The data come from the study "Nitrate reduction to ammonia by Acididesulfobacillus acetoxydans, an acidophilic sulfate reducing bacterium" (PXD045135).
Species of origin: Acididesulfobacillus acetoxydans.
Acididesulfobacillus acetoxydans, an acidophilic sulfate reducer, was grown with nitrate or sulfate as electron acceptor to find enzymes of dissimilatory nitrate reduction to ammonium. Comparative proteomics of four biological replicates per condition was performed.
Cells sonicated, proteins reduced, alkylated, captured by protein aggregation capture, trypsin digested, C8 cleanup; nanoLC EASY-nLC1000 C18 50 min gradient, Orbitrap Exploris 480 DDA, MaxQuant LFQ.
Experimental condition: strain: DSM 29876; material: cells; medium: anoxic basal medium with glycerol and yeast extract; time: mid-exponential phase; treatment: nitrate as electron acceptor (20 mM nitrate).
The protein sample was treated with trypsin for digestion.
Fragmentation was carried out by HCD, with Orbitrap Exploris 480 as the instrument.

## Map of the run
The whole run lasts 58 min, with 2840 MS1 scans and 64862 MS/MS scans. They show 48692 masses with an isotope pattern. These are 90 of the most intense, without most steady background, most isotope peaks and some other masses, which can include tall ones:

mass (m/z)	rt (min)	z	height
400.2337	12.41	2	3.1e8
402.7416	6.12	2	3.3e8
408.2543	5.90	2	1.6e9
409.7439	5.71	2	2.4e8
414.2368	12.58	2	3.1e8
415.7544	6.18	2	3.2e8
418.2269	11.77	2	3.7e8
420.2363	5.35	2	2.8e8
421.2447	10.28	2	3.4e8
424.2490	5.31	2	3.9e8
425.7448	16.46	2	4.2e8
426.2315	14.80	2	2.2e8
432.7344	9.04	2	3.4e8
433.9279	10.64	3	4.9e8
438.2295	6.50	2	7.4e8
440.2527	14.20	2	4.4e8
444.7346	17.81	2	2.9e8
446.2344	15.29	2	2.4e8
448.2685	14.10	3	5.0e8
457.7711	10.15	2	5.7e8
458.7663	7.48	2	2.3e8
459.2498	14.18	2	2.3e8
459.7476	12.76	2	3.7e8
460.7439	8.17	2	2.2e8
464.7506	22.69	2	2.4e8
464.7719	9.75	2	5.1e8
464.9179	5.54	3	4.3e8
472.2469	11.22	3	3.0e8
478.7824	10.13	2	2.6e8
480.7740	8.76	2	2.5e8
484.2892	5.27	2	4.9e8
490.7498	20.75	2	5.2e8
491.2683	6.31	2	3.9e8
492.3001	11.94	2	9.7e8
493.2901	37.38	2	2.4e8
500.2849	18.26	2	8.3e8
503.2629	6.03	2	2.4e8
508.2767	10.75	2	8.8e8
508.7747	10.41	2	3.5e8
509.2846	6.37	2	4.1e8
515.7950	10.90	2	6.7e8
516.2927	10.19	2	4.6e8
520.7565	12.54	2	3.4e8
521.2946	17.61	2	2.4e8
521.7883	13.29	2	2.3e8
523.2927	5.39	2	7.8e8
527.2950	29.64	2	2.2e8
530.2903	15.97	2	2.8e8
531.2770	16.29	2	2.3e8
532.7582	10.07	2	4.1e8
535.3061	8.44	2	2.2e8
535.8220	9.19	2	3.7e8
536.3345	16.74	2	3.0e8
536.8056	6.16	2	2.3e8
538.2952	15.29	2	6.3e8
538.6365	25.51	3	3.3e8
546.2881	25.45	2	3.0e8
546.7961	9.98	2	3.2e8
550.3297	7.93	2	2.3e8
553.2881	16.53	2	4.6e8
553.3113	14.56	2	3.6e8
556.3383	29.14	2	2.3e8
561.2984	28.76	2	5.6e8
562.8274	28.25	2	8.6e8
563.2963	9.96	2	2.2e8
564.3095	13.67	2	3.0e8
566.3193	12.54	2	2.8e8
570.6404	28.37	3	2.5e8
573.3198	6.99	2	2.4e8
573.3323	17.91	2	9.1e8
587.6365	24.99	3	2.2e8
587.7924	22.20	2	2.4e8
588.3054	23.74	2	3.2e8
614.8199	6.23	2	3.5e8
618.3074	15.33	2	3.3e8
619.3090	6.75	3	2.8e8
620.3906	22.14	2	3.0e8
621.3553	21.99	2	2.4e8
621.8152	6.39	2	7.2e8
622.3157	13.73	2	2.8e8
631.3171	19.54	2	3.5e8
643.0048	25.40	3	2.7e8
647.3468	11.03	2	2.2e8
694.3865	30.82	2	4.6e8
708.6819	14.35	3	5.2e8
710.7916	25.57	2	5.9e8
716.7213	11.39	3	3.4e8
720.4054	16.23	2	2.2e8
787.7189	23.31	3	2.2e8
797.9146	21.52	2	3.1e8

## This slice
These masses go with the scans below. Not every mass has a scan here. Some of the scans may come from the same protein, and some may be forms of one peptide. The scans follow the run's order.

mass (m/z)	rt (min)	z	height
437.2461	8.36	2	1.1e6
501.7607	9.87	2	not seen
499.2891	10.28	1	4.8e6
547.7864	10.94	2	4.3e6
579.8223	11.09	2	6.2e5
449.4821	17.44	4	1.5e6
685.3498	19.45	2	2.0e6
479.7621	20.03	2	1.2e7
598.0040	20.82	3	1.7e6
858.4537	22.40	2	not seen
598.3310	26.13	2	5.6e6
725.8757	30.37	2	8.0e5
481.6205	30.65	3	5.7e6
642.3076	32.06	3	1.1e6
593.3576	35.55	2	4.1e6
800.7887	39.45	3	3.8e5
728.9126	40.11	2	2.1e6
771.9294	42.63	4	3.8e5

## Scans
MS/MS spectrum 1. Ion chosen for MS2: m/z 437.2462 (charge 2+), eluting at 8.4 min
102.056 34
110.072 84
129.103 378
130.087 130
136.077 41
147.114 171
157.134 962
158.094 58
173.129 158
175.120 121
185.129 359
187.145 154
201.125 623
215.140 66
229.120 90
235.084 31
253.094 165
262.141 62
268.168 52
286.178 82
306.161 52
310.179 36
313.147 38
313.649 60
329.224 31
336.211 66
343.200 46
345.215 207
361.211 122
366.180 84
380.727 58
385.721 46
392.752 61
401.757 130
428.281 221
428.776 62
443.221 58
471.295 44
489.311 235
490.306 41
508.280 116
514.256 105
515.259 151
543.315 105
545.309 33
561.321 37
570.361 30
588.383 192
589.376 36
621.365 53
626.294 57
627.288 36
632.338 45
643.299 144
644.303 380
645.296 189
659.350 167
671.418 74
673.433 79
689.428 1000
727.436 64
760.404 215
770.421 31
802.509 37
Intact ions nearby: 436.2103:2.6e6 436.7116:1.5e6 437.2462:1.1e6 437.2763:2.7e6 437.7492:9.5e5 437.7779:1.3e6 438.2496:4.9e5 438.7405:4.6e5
Putative IDs:
* LAGSLQER: 0.99
Protein: AMP-dependent synthetase/ligase (DEACI_1854, A0A8S0WXY8)
Fragment matches:
102.056 imm. E
157.134 a2
158.094 y1-NH3
175.120 y1
185.129 b2
545.309 y4
632.338 y5
760.404 y7

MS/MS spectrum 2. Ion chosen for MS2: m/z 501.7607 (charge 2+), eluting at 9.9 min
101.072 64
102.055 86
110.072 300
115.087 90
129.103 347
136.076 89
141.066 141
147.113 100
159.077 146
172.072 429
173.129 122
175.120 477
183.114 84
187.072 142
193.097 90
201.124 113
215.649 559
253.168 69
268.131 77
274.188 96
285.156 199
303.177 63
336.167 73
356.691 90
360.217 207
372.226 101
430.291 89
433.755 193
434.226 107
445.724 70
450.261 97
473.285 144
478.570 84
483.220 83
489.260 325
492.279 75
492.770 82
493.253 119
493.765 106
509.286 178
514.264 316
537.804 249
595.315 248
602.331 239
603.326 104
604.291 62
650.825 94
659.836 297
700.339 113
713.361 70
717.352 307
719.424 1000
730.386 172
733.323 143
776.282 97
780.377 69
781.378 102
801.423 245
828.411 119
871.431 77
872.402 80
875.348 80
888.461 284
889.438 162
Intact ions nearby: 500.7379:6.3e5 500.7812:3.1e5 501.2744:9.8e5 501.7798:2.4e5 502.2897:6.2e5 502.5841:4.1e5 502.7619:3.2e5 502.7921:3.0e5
Putative IDs:
* LREDWQR: 0.99
Protein: Cobyric acid synthase (cobQ, A0A8S0W8L8)
Fragment matches:
101.072 imm. Q
102.055 imm. E
175.120 y1
253.168 b2-NH3
303.177 y2
489.260 y3
493.253 p-NH3(2+)
514.264 b4
604.291 y4
700.339 b5
733.323 y5
828.411 b6
871.431 y6-H2O
872.402 y6-NH3
889.438 y6
Apparently also in the isolation window: LSAQEGLQR [z=2] - b2 201.124, y4 473.285, y5 602.331, y6 730.386, y7 801.423, y8 888.461

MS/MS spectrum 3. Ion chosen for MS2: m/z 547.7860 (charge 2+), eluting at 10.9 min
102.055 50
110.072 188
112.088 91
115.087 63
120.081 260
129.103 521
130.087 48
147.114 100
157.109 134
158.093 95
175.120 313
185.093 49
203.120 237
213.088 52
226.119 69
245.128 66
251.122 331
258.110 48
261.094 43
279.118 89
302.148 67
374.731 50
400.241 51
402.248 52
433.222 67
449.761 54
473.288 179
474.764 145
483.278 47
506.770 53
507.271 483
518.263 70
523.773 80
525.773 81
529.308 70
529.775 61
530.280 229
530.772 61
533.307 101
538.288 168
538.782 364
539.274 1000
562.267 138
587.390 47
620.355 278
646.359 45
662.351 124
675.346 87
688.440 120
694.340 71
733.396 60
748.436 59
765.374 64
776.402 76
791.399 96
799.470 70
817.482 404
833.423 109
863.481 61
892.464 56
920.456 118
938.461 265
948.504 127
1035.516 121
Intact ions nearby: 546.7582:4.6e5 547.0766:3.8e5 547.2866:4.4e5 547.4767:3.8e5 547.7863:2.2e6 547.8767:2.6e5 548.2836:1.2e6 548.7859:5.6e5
Putative IDs:
* RFEELTGSR: 0.99
Protein: AMP-dependent synthetase/ligase (DEACI_1854, A0A8S0WXY8)
Fragment matches:
102.055 imm. E
112.088 imm. R-NH3
120.081 imm. F
157.109 y1-H2O
158.093 y1-NH3
175.120 y1
245.128 y2-NH3
302.148 y3-NH3
433.222 b3
533.307 y5
538.782 p-H2O(2+)
539.274 p-NH3(2+)
562.267 b4
662.351 y6
675.346 b5
776.402 b6
791.399 y7
833.423 b7
892.464 a8
920.456 b8
938.461 y8

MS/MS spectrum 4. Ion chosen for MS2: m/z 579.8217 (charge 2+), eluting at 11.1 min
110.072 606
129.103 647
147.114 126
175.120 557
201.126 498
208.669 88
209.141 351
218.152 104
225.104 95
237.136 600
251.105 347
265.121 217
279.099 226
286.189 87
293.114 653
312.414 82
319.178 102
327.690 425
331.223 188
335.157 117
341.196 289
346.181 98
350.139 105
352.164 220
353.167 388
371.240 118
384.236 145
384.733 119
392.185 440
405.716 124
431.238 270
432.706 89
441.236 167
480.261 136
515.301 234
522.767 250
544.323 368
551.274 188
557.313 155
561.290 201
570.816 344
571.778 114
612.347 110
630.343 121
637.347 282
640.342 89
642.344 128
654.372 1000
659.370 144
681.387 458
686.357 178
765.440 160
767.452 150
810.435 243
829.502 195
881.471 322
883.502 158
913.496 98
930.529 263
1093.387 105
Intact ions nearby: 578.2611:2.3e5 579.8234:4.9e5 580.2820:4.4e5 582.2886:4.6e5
Putative IDs:
* EYVIPPERR: 0.99
Protein: RNA polymerase sigma factor SigI (sigI, A0A8S0XUT5)
Fragment matches:
175.120 y1
265.121 a2
293.114 b2
319.178 y5-NH3(2+)
327.690 y5(2+)
331.223 y2
384.236 y6(2+)
392.185 b3
480.261 int. PPER
515.301 y8(2+)
557.313 y4
570.816 p-H2O(2+)
637.347 y5-NH3
654.372 y5
767.452 y6

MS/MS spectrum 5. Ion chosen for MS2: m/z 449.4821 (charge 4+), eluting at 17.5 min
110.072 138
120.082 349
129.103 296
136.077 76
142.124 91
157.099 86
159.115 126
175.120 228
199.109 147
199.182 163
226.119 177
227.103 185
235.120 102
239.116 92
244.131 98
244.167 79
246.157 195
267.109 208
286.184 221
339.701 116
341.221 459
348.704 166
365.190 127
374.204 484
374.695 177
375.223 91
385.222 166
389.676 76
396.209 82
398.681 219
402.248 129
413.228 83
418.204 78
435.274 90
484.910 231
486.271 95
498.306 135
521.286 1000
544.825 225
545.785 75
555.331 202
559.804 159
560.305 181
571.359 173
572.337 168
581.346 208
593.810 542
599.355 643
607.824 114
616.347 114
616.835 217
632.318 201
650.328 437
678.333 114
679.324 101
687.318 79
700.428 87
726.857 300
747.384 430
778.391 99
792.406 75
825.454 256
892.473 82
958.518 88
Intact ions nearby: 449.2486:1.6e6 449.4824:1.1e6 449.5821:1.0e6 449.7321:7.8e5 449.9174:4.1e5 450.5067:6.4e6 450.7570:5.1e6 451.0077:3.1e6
Putative IDs: unknown
Several fragments fit a peptide of similar m/z: LDRLTPEFQAR [z=3] - y1 175.120, y2 246.157, b3 385.222, b4 498.306, y4 521.286, b5 599.355, y5 650.328

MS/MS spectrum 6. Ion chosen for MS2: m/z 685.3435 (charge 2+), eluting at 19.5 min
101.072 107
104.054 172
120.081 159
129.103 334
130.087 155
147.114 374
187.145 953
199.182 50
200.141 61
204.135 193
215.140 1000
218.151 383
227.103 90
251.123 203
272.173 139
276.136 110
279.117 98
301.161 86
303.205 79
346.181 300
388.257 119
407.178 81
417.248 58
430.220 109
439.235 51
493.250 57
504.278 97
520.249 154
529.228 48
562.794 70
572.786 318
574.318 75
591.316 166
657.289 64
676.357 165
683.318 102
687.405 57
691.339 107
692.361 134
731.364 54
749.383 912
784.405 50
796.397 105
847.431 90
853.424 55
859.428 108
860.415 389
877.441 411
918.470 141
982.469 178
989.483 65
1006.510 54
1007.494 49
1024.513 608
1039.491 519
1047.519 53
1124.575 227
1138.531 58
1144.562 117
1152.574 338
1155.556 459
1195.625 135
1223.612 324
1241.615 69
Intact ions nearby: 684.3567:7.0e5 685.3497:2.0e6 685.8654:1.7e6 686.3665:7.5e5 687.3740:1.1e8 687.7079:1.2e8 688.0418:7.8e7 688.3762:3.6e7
Putative IDs:
* TLMFQGTSSNVGK: 0.99
Protein: Cobyric acid synthase (cobQ, A0A8S0W8L8)
Fragment matches:
101.072 imm. Q
104.054 imm. M
120.081 imm. F
129.103 y1-H2O
130.087 y1-NH3
147.114 y1
187.145 a2
204.135 y2
215.140 b2
251.123 int. MF-CO
276.136 int. FQ
279.117 int. MF
303.205 y3
346.181 b3
407.178 int. MFQ
417.248 y4
430.220 y9-H2O(2+)
493.250 b4
504.278 y5
591.316 y6
692.361 y7
749.383 y8
859.428 y9-H2O
860.415 y9-NH3
877.441 y9
1024.513 y10
1138.531 y11-NH3
1155.556 y11
Apparently also in the isolation window: FSRYELGEGLAK [z=2] - y2 218.151, y4 388.257, b5 683.318, y7 687.405, b7 853.424, b8 982.469, b9 1039.491, b10 1152.574, b11 1223.612

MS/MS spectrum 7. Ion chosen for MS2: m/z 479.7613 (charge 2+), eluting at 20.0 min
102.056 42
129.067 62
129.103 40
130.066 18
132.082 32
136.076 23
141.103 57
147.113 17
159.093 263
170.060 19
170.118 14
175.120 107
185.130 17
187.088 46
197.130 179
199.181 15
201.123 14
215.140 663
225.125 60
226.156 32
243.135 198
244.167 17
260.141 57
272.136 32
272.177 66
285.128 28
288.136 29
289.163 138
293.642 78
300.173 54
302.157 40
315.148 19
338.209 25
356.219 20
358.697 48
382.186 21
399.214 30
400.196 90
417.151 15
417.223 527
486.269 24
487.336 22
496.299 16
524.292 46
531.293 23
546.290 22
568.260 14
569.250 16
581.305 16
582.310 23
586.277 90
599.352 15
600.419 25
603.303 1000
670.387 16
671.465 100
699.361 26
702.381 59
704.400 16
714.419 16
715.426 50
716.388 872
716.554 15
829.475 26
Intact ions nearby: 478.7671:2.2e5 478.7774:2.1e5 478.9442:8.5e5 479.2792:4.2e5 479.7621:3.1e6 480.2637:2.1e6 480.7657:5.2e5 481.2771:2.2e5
Putative IDs:
* EILWQNR: 0.99
Protein: Cobyric acid synthase (cobQ, A0A8S0W8L8)
Fragment matches:
102.056 a1
159.093 imm. W
175.120 y1
215.140 a2
225.125 b2-H2O
243.135 b2
272.136 y2-NH3
272.177 int. LW-CO
289.163 y2
293.642 y4-NH3(2+)
300.173 int. LW
302.157 y4(2+)
315.148 int. WQ
338.209 b3-H2O
356.219 b3
358.697 y5(2+)
399.214 y3-H2O
400.196 y3-NH3
417.223 y3
524.292 b4-H2O
586.277 y4-NH3
603.303 y4
699.361 y5-NH3
716.388 y5
829.475 y6

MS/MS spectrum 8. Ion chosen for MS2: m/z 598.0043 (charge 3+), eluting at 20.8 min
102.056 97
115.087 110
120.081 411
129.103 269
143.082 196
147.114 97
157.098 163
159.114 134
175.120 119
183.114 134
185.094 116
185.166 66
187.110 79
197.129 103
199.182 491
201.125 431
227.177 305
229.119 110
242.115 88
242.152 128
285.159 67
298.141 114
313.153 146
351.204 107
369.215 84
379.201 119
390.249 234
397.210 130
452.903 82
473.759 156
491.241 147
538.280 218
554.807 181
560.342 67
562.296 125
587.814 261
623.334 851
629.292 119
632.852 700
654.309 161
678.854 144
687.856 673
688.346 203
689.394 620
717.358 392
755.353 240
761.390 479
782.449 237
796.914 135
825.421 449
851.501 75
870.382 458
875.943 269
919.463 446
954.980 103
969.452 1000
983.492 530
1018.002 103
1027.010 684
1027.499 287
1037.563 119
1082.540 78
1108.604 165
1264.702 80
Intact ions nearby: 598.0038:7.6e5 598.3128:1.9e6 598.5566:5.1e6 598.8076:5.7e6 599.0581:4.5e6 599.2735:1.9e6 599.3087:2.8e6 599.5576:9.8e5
Putative IDs:
* EVSVIGVADAYKGEKVK: 0.99
Protein: AMP-dependent synthetase/ligase (DEACI_1854, A0A8S0WXY8)
Fragment matches:
102.056 a1
129.103 y1-H2O
147.114 y1
201.125 a2
229.119 b2
298.141 b3-H2O
397.210 b4-H2O
554.807 y10(2+)
560.342 y5
632.852 y12(2+)
689.394 y13(2+)
782.449 y15(2+)
851.501 y7
1037.563 y9
1108.604 y10
1264.702 y12
Apparently also in the isolation window: IIVDTYGGMAR [z=2] - y1 175.120, b2 227.177, y5 491.241, y6 654.309, y7 755.353, y8 870.382, y9 969.452, y10 1082.540

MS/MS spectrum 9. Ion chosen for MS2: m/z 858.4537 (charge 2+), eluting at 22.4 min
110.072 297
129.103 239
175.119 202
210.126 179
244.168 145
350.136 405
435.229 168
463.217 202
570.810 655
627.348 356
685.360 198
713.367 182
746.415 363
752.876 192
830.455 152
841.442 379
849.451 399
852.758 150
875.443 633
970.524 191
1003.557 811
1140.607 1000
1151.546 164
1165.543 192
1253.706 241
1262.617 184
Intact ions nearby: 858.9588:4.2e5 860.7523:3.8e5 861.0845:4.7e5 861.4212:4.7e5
Putative IDs:
* FSDLLHKEEILSER: 0.99
Protein: AMP-dependent synthetase/ligase (DEACI_1854, A0A8S0WXY8)
Fragment matches:
110.072 imm. H
175.119 y1
350.136 b3
435.229 a4
463.217 b4
570.810 y9(2+)
627.348 y10(2+)
713.367 b6
746.415 y6
841.442 b7
849.451 p-H2O(2+)
875.443 y7
1003.557 y8
1140.607 y9
1253.706 y10

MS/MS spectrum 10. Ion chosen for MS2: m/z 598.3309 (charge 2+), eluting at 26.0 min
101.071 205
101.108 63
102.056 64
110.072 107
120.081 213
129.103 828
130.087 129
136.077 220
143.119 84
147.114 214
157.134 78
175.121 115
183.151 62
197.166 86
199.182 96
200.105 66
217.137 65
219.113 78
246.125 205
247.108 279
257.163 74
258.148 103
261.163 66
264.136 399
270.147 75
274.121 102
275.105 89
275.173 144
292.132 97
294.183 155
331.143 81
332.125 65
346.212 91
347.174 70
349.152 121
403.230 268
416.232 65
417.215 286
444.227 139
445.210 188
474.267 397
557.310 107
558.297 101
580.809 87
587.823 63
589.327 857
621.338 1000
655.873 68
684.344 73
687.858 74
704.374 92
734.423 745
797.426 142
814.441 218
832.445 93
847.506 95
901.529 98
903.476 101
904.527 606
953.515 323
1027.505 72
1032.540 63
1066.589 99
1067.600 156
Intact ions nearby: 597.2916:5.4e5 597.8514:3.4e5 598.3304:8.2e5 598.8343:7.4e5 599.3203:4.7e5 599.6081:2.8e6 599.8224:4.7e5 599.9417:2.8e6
Putative IDs:
* QYGLIFAGAQK: 0.99
Protein: Phosphoserine aminotransferase (serC, A0A8S0XUR1)
Fragment matches:
101.071 a1
101.108 imm. K
120.081 imm. F
129.103 y1-H2O
130.087 y1-NH3
136.077 imm. Y
147.114 y1
200.105 int. AQ
219.113 int. FA
257.163 y2-H2O
258.148 y2-NH3
261.163 int. IF
264.136 a2
274.121 b2-H2O
275.105 b2-NH3
275.173 y2
292.132 b2
331.143 b3-H2O
332.125 b3-NH3
346.212 y3
347.174 int. FAGA
349.152 b3
403.230 y4
444.227 b4-H2O
445.210 b4-NH3
474.267 y5
557.310 b5-H2O
558.297 b5-NH3
589.327 p-H2O(2+)
621.338 y6
704.374 b6-H2O
734.423 y7
832.445 b8-H2O
847.506 y8
903.476 b9-H2O
904.527 y9
1067.600 y10

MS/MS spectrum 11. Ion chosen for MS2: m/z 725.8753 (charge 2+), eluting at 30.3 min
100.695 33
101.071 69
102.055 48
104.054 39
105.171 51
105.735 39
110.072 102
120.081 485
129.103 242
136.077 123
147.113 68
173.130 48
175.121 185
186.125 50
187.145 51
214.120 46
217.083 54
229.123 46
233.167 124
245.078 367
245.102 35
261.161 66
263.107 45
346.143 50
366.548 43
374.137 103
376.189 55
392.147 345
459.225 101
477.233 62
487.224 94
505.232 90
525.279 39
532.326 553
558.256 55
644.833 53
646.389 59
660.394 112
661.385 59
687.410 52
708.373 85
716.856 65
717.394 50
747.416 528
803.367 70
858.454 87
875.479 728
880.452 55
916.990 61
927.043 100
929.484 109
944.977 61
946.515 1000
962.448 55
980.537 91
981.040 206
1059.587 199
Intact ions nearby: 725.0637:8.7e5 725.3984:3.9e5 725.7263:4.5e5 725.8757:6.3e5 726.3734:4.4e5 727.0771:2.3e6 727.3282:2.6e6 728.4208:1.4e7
Putative IDs:
* EDFLAQSQPFIR: 0.99
Protein: RNA polymerase sigma factor SigI (sigI, A0A8S0XUT5)
Fragment matches:
101.071 imm. Q
102.055 a1
120.081 imm. F
175.121 y1
217.083 a2
233.167 int. FL-CO
245.078 b2
261.161 int. FL
374.137 b3-H2O
376.189 int. DFL
392.147 b3
477.233 a4
487.224 b4-H2O
505.232 b4
532.326 y4
558.256 b5-H2O
747.416 y6
858.454 y7-NH3
875.479 y7
929.484 y8-NH3
946.515 y8

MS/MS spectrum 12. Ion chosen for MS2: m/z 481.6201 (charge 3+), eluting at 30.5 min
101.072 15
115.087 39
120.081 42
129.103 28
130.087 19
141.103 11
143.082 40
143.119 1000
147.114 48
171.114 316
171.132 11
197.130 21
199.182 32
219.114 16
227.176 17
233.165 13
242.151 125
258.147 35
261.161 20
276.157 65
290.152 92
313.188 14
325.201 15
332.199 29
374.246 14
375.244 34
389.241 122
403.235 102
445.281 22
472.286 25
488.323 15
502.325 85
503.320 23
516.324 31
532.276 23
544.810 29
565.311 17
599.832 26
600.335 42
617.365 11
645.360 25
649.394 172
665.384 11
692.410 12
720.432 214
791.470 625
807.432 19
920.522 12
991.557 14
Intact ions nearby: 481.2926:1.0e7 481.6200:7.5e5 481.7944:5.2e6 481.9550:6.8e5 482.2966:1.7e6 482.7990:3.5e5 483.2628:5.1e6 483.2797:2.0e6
Putative IDs:
* LLQPALDFLREK: 0.90
Protein: Cobyric acid synthase (cobQ, A0A8S0W8L8)
Fragment matches:
101.072 imm. Q
120.081 imm. F
129.103 y1-H2O
130.087 y1-NH3
147.114 y1
199.182 a2
227.176 b2
258.147 y2-H2O
276.157 y2
544.810 y9(2+)
599.832 y10-H2O(2+)
600.335 y10-NH3(2+)
665.384 y11(2+)
692.410 y5
807.432 y6
920.522 y7
991.557 y8
Apparently also in the isolation window: GIAAFILEK [z=2] - b2 171.114, b3 242.151, b4 313.188, y3 389.241, y4 502.325, y5 649.394, y6 720.432, y7 791.470

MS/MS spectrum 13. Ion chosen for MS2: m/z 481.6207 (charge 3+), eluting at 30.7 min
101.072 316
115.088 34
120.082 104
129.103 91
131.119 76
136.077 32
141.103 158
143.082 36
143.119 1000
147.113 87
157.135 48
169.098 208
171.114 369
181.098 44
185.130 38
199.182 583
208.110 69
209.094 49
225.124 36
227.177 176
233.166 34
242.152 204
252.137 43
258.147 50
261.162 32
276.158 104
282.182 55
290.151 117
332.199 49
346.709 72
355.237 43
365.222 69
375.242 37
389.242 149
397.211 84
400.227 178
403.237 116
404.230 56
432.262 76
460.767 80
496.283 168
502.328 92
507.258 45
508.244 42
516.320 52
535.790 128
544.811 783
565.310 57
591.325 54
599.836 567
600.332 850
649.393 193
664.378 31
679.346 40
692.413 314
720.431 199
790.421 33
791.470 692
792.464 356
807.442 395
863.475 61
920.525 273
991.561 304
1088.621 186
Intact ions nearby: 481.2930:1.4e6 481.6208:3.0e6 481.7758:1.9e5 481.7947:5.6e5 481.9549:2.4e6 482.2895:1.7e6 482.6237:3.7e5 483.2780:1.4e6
Same precursor as scan 12 and at about the same time. Shared peaks include that scan's b2, y1, y2, y5, y6, y7, y8 and y9(2+).
Putative IDs:
* LLQPALDFLREK: 0.99
Protein: Cobyric acid synthase (cobQ, A0A8S0W8L8)
Fragment matches:
101.072 imm. Q
120.082 imm. F
129.103 y1-H2O
141.103 int. PA-CO
147.113 y1
157.135 int. AL-CO
169.098 int. PA
185.130 int. AL
199.182 a2
227.177 b2
233.166 int. FL-CO
258.147 y2-H2O
261.162 int. FL
276.158 y2
282.182 int. PAL
346.709 y5(2+)
355.237 b3
397.211 int. PALD
404.230 y6(2+)
432.262 y3
460.767 y7(2+)
496.283 y8(2+)
544.811 y9(2+)
599.836 y10-H2O(2+)
600.332 y10-NH3(2+)
692.413 y5
790.421 y6-NH3
807.442 y6
920.525 y7
991.561 y8
1088.621 y9
Apparently also in the isolation window: GIAAFILEK [z=2] - b2 171.114, b3 242.152, y3 389.242, y4 502.328, y5 649.393, y6 720.431, y7 791.470

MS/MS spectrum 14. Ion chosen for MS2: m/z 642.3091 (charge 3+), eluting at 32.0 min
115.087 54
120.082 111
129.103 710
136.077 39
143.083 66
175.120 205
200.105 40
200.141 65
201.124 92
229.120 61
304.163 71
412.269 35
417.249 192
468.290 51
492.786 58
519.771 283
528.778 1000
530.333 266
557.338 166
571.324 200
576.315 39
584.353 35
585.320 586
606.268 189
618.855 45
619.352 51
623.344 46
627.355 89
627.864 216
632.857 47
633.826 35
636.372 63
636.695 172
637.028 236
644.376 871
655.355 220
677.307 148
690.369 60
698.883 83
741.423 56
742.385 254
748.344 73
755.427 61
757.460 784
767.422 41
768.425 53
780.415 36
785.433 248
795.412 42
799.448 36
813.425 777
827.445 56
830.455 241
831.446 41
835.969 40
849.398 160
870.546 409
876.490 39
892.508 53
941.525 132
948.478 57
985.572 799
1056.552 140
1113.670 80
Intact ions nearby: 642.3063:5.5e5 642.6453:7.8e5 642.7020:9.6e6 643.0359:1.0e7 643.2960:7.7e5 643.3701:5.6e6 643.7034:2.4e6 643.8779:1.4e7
Putative IDs:
* AQNMALNSFVTAAGGEMGR: 0.90
Protein: Cobyric acid synthase (cobQ, A0A8S0W8L8)
Fragment matches:
120.082 imm. F
175.120 y1
200.105 b2
606.268 y6
677.307 y7
748.344 y8
849.398 y9
Apparently also in the isolation window: AAIRNESAKDLLNLLER [z=3] - b2 143.083, y2 304.163, b4 412.269, y3 417.249, y4 530.333, y5 644.376, b6 655.355, b7 742.385, y6 757.460, b8 813.425, y7 870.546, b9 941.525, y8 985.572, b10 1056.552, y9 1113.670

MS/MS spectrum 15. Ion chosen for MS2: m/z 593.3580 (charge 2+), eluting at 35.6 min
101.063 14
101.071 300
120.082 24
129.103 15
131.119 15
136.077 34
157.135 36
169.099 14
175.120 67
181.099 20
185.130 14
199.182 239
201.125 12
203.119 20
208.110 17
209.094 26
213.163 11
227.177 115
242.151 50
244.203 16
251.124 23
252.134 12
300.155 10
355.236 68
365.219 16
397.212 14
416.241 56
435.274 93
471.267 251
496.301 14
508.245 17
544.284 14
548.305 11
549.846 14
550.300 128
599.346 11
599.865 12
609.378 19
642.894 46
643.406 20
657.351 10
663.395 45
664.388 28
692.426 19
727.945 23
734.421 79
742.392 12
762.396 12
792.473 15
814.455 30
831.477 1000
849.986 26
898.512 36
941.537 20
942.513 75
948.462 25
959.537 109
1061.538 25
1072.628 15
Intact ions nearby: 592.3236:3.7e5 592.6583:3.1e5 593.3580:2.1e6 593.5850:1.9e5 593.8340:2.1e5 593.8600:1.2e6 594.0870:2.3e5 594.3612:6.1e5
Compared with scan 12, this peptide measures about 257.14 Da lighter. The peaks in common include scan 12's b2. Moved by the same mass, divided by the ion's charge: scan 12's y5 to 435.274 (y3 here), y6 to 550.300 (y4 here), y7 to 663.395 (y5 here), y8 to 734.421 (y6 here), y9(2+) to 416.241 (y7(2+) here).
Putative IDs:
* LLQPALDFLR: 0.99
Protein: Cobyric acid synthase (cobQ, A0A8S0W8L8)
Fragment matches:
101.071 imm. Q
120.082 imm. F
157.135 int. AL-CO
169.099 int. PA
175.120 y1
185.130 int. AL
199.182 a2
227.177 b2
242.151 int. LQ
300.155 int. ALD
355.236 b3
397.212 int. PALD
416.241 y7(2+)
435.274 y3
471.267 y8-H2O(2+)
550.300 y4
663.395 y5
734.421 y6
814.455 y7-NH3
831.477 y7
898.512 b8
941.537 y8-H2O
942.513 y8-NH3
959.537 y8
1072.628 y9

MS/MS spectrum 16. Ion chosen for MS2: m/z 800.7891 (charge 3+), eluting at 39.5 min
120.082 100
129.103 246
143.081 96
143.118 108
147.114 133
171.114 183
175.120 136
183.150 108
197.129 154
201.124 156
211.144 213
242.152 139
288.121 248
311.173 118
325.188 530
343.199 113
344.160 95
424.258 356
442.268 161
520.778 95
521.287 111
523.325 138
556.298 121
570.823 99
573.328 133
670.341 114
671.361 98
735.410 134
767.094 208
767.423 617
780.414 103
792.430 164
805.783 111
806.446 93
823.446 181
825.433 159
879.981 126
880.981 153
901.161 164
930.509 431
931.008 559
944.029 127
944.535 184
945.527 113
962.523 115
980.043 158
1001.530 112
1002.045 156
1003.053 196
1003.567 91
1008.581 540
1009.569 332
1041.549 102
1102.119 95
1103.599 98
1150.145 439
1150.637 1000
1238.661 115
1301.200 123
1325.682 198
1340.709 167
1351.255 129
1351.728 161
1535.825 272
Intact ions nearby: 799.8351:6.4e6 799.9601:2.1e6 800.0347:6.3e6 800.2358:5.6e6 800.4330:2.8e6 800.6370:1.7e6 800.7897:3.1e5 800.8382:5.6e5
Putative IDs:
* LGATVVPINPLSTEPELLHIMR: 0.99
Protein: AMP-dependent synthetase/ligase (DEACI_1854, A0A8S0WXY8)
Fragment matches:
143.118 a2
171.114 b2
175.120 y1
242.152 b3
325.188 b4-H2O
343.199 b4
424.258 b5-H2O
442.268 b5
523.325 b6-H2O
930.509 y16(2+)
931.008 y16(2+) iso1
980.043 y17(2+)
1238.661 y10
1325.682 y11
1535.825 y13

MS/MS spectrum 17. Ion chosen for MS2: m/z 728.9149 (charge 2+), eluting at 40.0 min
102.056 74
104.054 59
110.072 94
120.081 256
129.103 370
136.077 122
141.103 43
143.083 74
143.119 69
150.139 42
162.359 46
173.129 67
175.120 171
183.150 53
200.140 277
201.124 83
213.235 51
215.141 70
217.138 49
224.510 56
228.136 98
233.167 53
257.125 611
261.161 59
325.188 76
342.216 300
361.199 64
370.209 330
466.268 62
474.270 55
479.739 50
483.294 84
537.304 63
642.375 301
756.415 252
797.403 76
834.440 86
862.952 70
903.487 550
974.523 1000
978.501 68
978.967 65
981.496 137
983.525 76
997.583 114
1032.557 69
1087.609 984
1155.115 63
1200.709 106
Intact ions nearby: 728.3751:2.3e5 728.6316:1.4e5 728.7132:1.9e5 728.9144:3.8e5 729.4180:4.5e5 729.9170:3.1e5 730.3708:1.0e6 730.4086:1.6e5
Putative IDs:
* AANILAFNPALWR: 0.99
Protein: RNA polymerase sigma factor SigI (sigI, A0A8S0XUT5)
Fragment matches:
120.081 imm. F
143.083 b2
175.120 y1
200.140 int. NI-CO
228.136 int. NI
257.125 b3
342.216 a4
361.199 y2
370.209 b4
466.268 b5-NH3
483.294 b5
537.304 b6-NH3
642.375 y5
756.415 y6
903.487 y7
974.523 y8
983.525 b10
1087.609 y9

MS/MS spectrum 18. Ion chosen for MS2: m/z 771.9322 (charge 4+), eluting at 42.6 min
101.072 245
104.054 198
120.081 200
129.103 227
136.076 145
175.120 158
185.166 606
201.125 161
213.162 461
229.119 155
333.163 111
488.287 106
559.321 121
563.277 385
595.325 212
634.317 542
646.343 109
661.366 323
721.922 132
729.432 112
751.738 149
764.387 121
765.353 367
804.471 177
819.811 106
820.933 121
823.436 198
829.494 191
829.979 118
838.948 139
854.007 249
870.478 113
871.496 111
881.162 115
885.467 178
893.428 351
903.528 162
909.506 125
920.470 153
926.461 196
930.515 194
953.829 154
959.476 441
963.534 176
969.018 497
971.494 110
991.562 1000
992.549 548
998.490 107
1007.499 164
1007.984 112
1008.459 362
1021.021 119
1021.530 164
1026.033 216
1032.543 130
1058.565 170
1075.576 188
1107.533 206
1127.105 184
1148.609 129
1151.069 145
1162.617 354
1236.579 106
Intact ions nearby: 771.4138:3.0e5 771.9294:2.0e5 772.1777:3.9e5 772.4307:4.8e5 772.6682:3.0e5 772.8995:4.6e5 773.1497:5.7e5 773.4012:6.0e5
Putative IDs:
* LIHTSGDPSLEEVVALRPEAVAAGLAALER: 0.90
Protein: Cobyric acid synthase (cobQ, A0A8S0W8L8)
Fragment matches:
175.120 y1
488.287 y4
559.321 y5
729.432 y7
804.471 y16(2+)
854.007 y17(2+)
871.496 y9
903.528 y18(2+)
909.506 b17(2+)
1021.530 b10

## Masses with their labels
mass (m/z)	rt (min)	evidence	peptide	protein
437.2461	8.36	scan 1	LAGSLQER	AMP-dependent synthetase/ligase (A0A8S0WXY8)
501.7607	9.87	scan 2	LREDWQR	cobQ
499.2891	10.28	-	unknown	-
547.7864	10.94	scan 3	RFEELTGSR	AMP-dependent synthetase/ligase (A0A8S0WXY8)
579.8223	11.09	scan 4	EYVIPPERR	sigI
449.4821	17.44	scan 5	unknown	-
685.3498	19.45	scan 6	TLMFQGTSSNVGK	cobQ
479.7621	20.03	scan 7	EILWQNR	cobQ
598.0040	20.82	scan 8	EVSVIGVADAYKGEKVK	AMP-dependent synthetase/ligase (A0A8S0WXY8)
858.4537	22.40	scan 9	FSDLLHKEEILSER	AMP-dependent synthetase/ligase (A0A8S0WXY8)
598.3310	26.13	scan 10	QYGLIFAGAQK	serC
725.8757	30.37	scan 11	EDFLAQSQPFIR	sigI
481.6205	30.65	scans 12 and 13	LLQPALDFLREK	cobQ
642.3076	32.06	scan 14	AQNMALNSFVTAAGGEMGR	cobQ
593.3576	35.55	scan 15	LLQPALDFLR	cobQ
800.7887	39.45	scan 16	LGATVVPINPLSTEPELLHIMR	AMP-dependent synthetase/ligase (A0A8S0WXY8)
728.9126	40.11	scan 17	AANILAFNPALWR	sigI
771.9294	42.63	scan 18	LIHTSGDPSLEEVVALRPEAVAAGLAALER	cobQ

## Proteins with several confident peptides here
- Scans 1, 3, 8, 9 and 16: 5 peptides of AMP-dependent synthetase/ligase (DEACI_1854, A0A8S0WXY8). These scans cover residues 68-75, 103-124, 196-209, 350-358 and 490-506 of its 560 residues.
- Scans 2, 6, 7, 12, 13, 14, 15 and 18: 7 peptides of Cobyric acid synthase (cobQ, A0A8S0W8L8). These scans cover residues 38-67, 172-178, 216-228, 251-269, 417-428 and 548-554 of its 731 residues.
- Scans 4, 11 and 17: 3 peptides of RNA polymerase sigma factor SigI (sigI, A0A8S0XUT5). These scans cover residues 22-33, 166-178 and 227-235 of its 238 residues.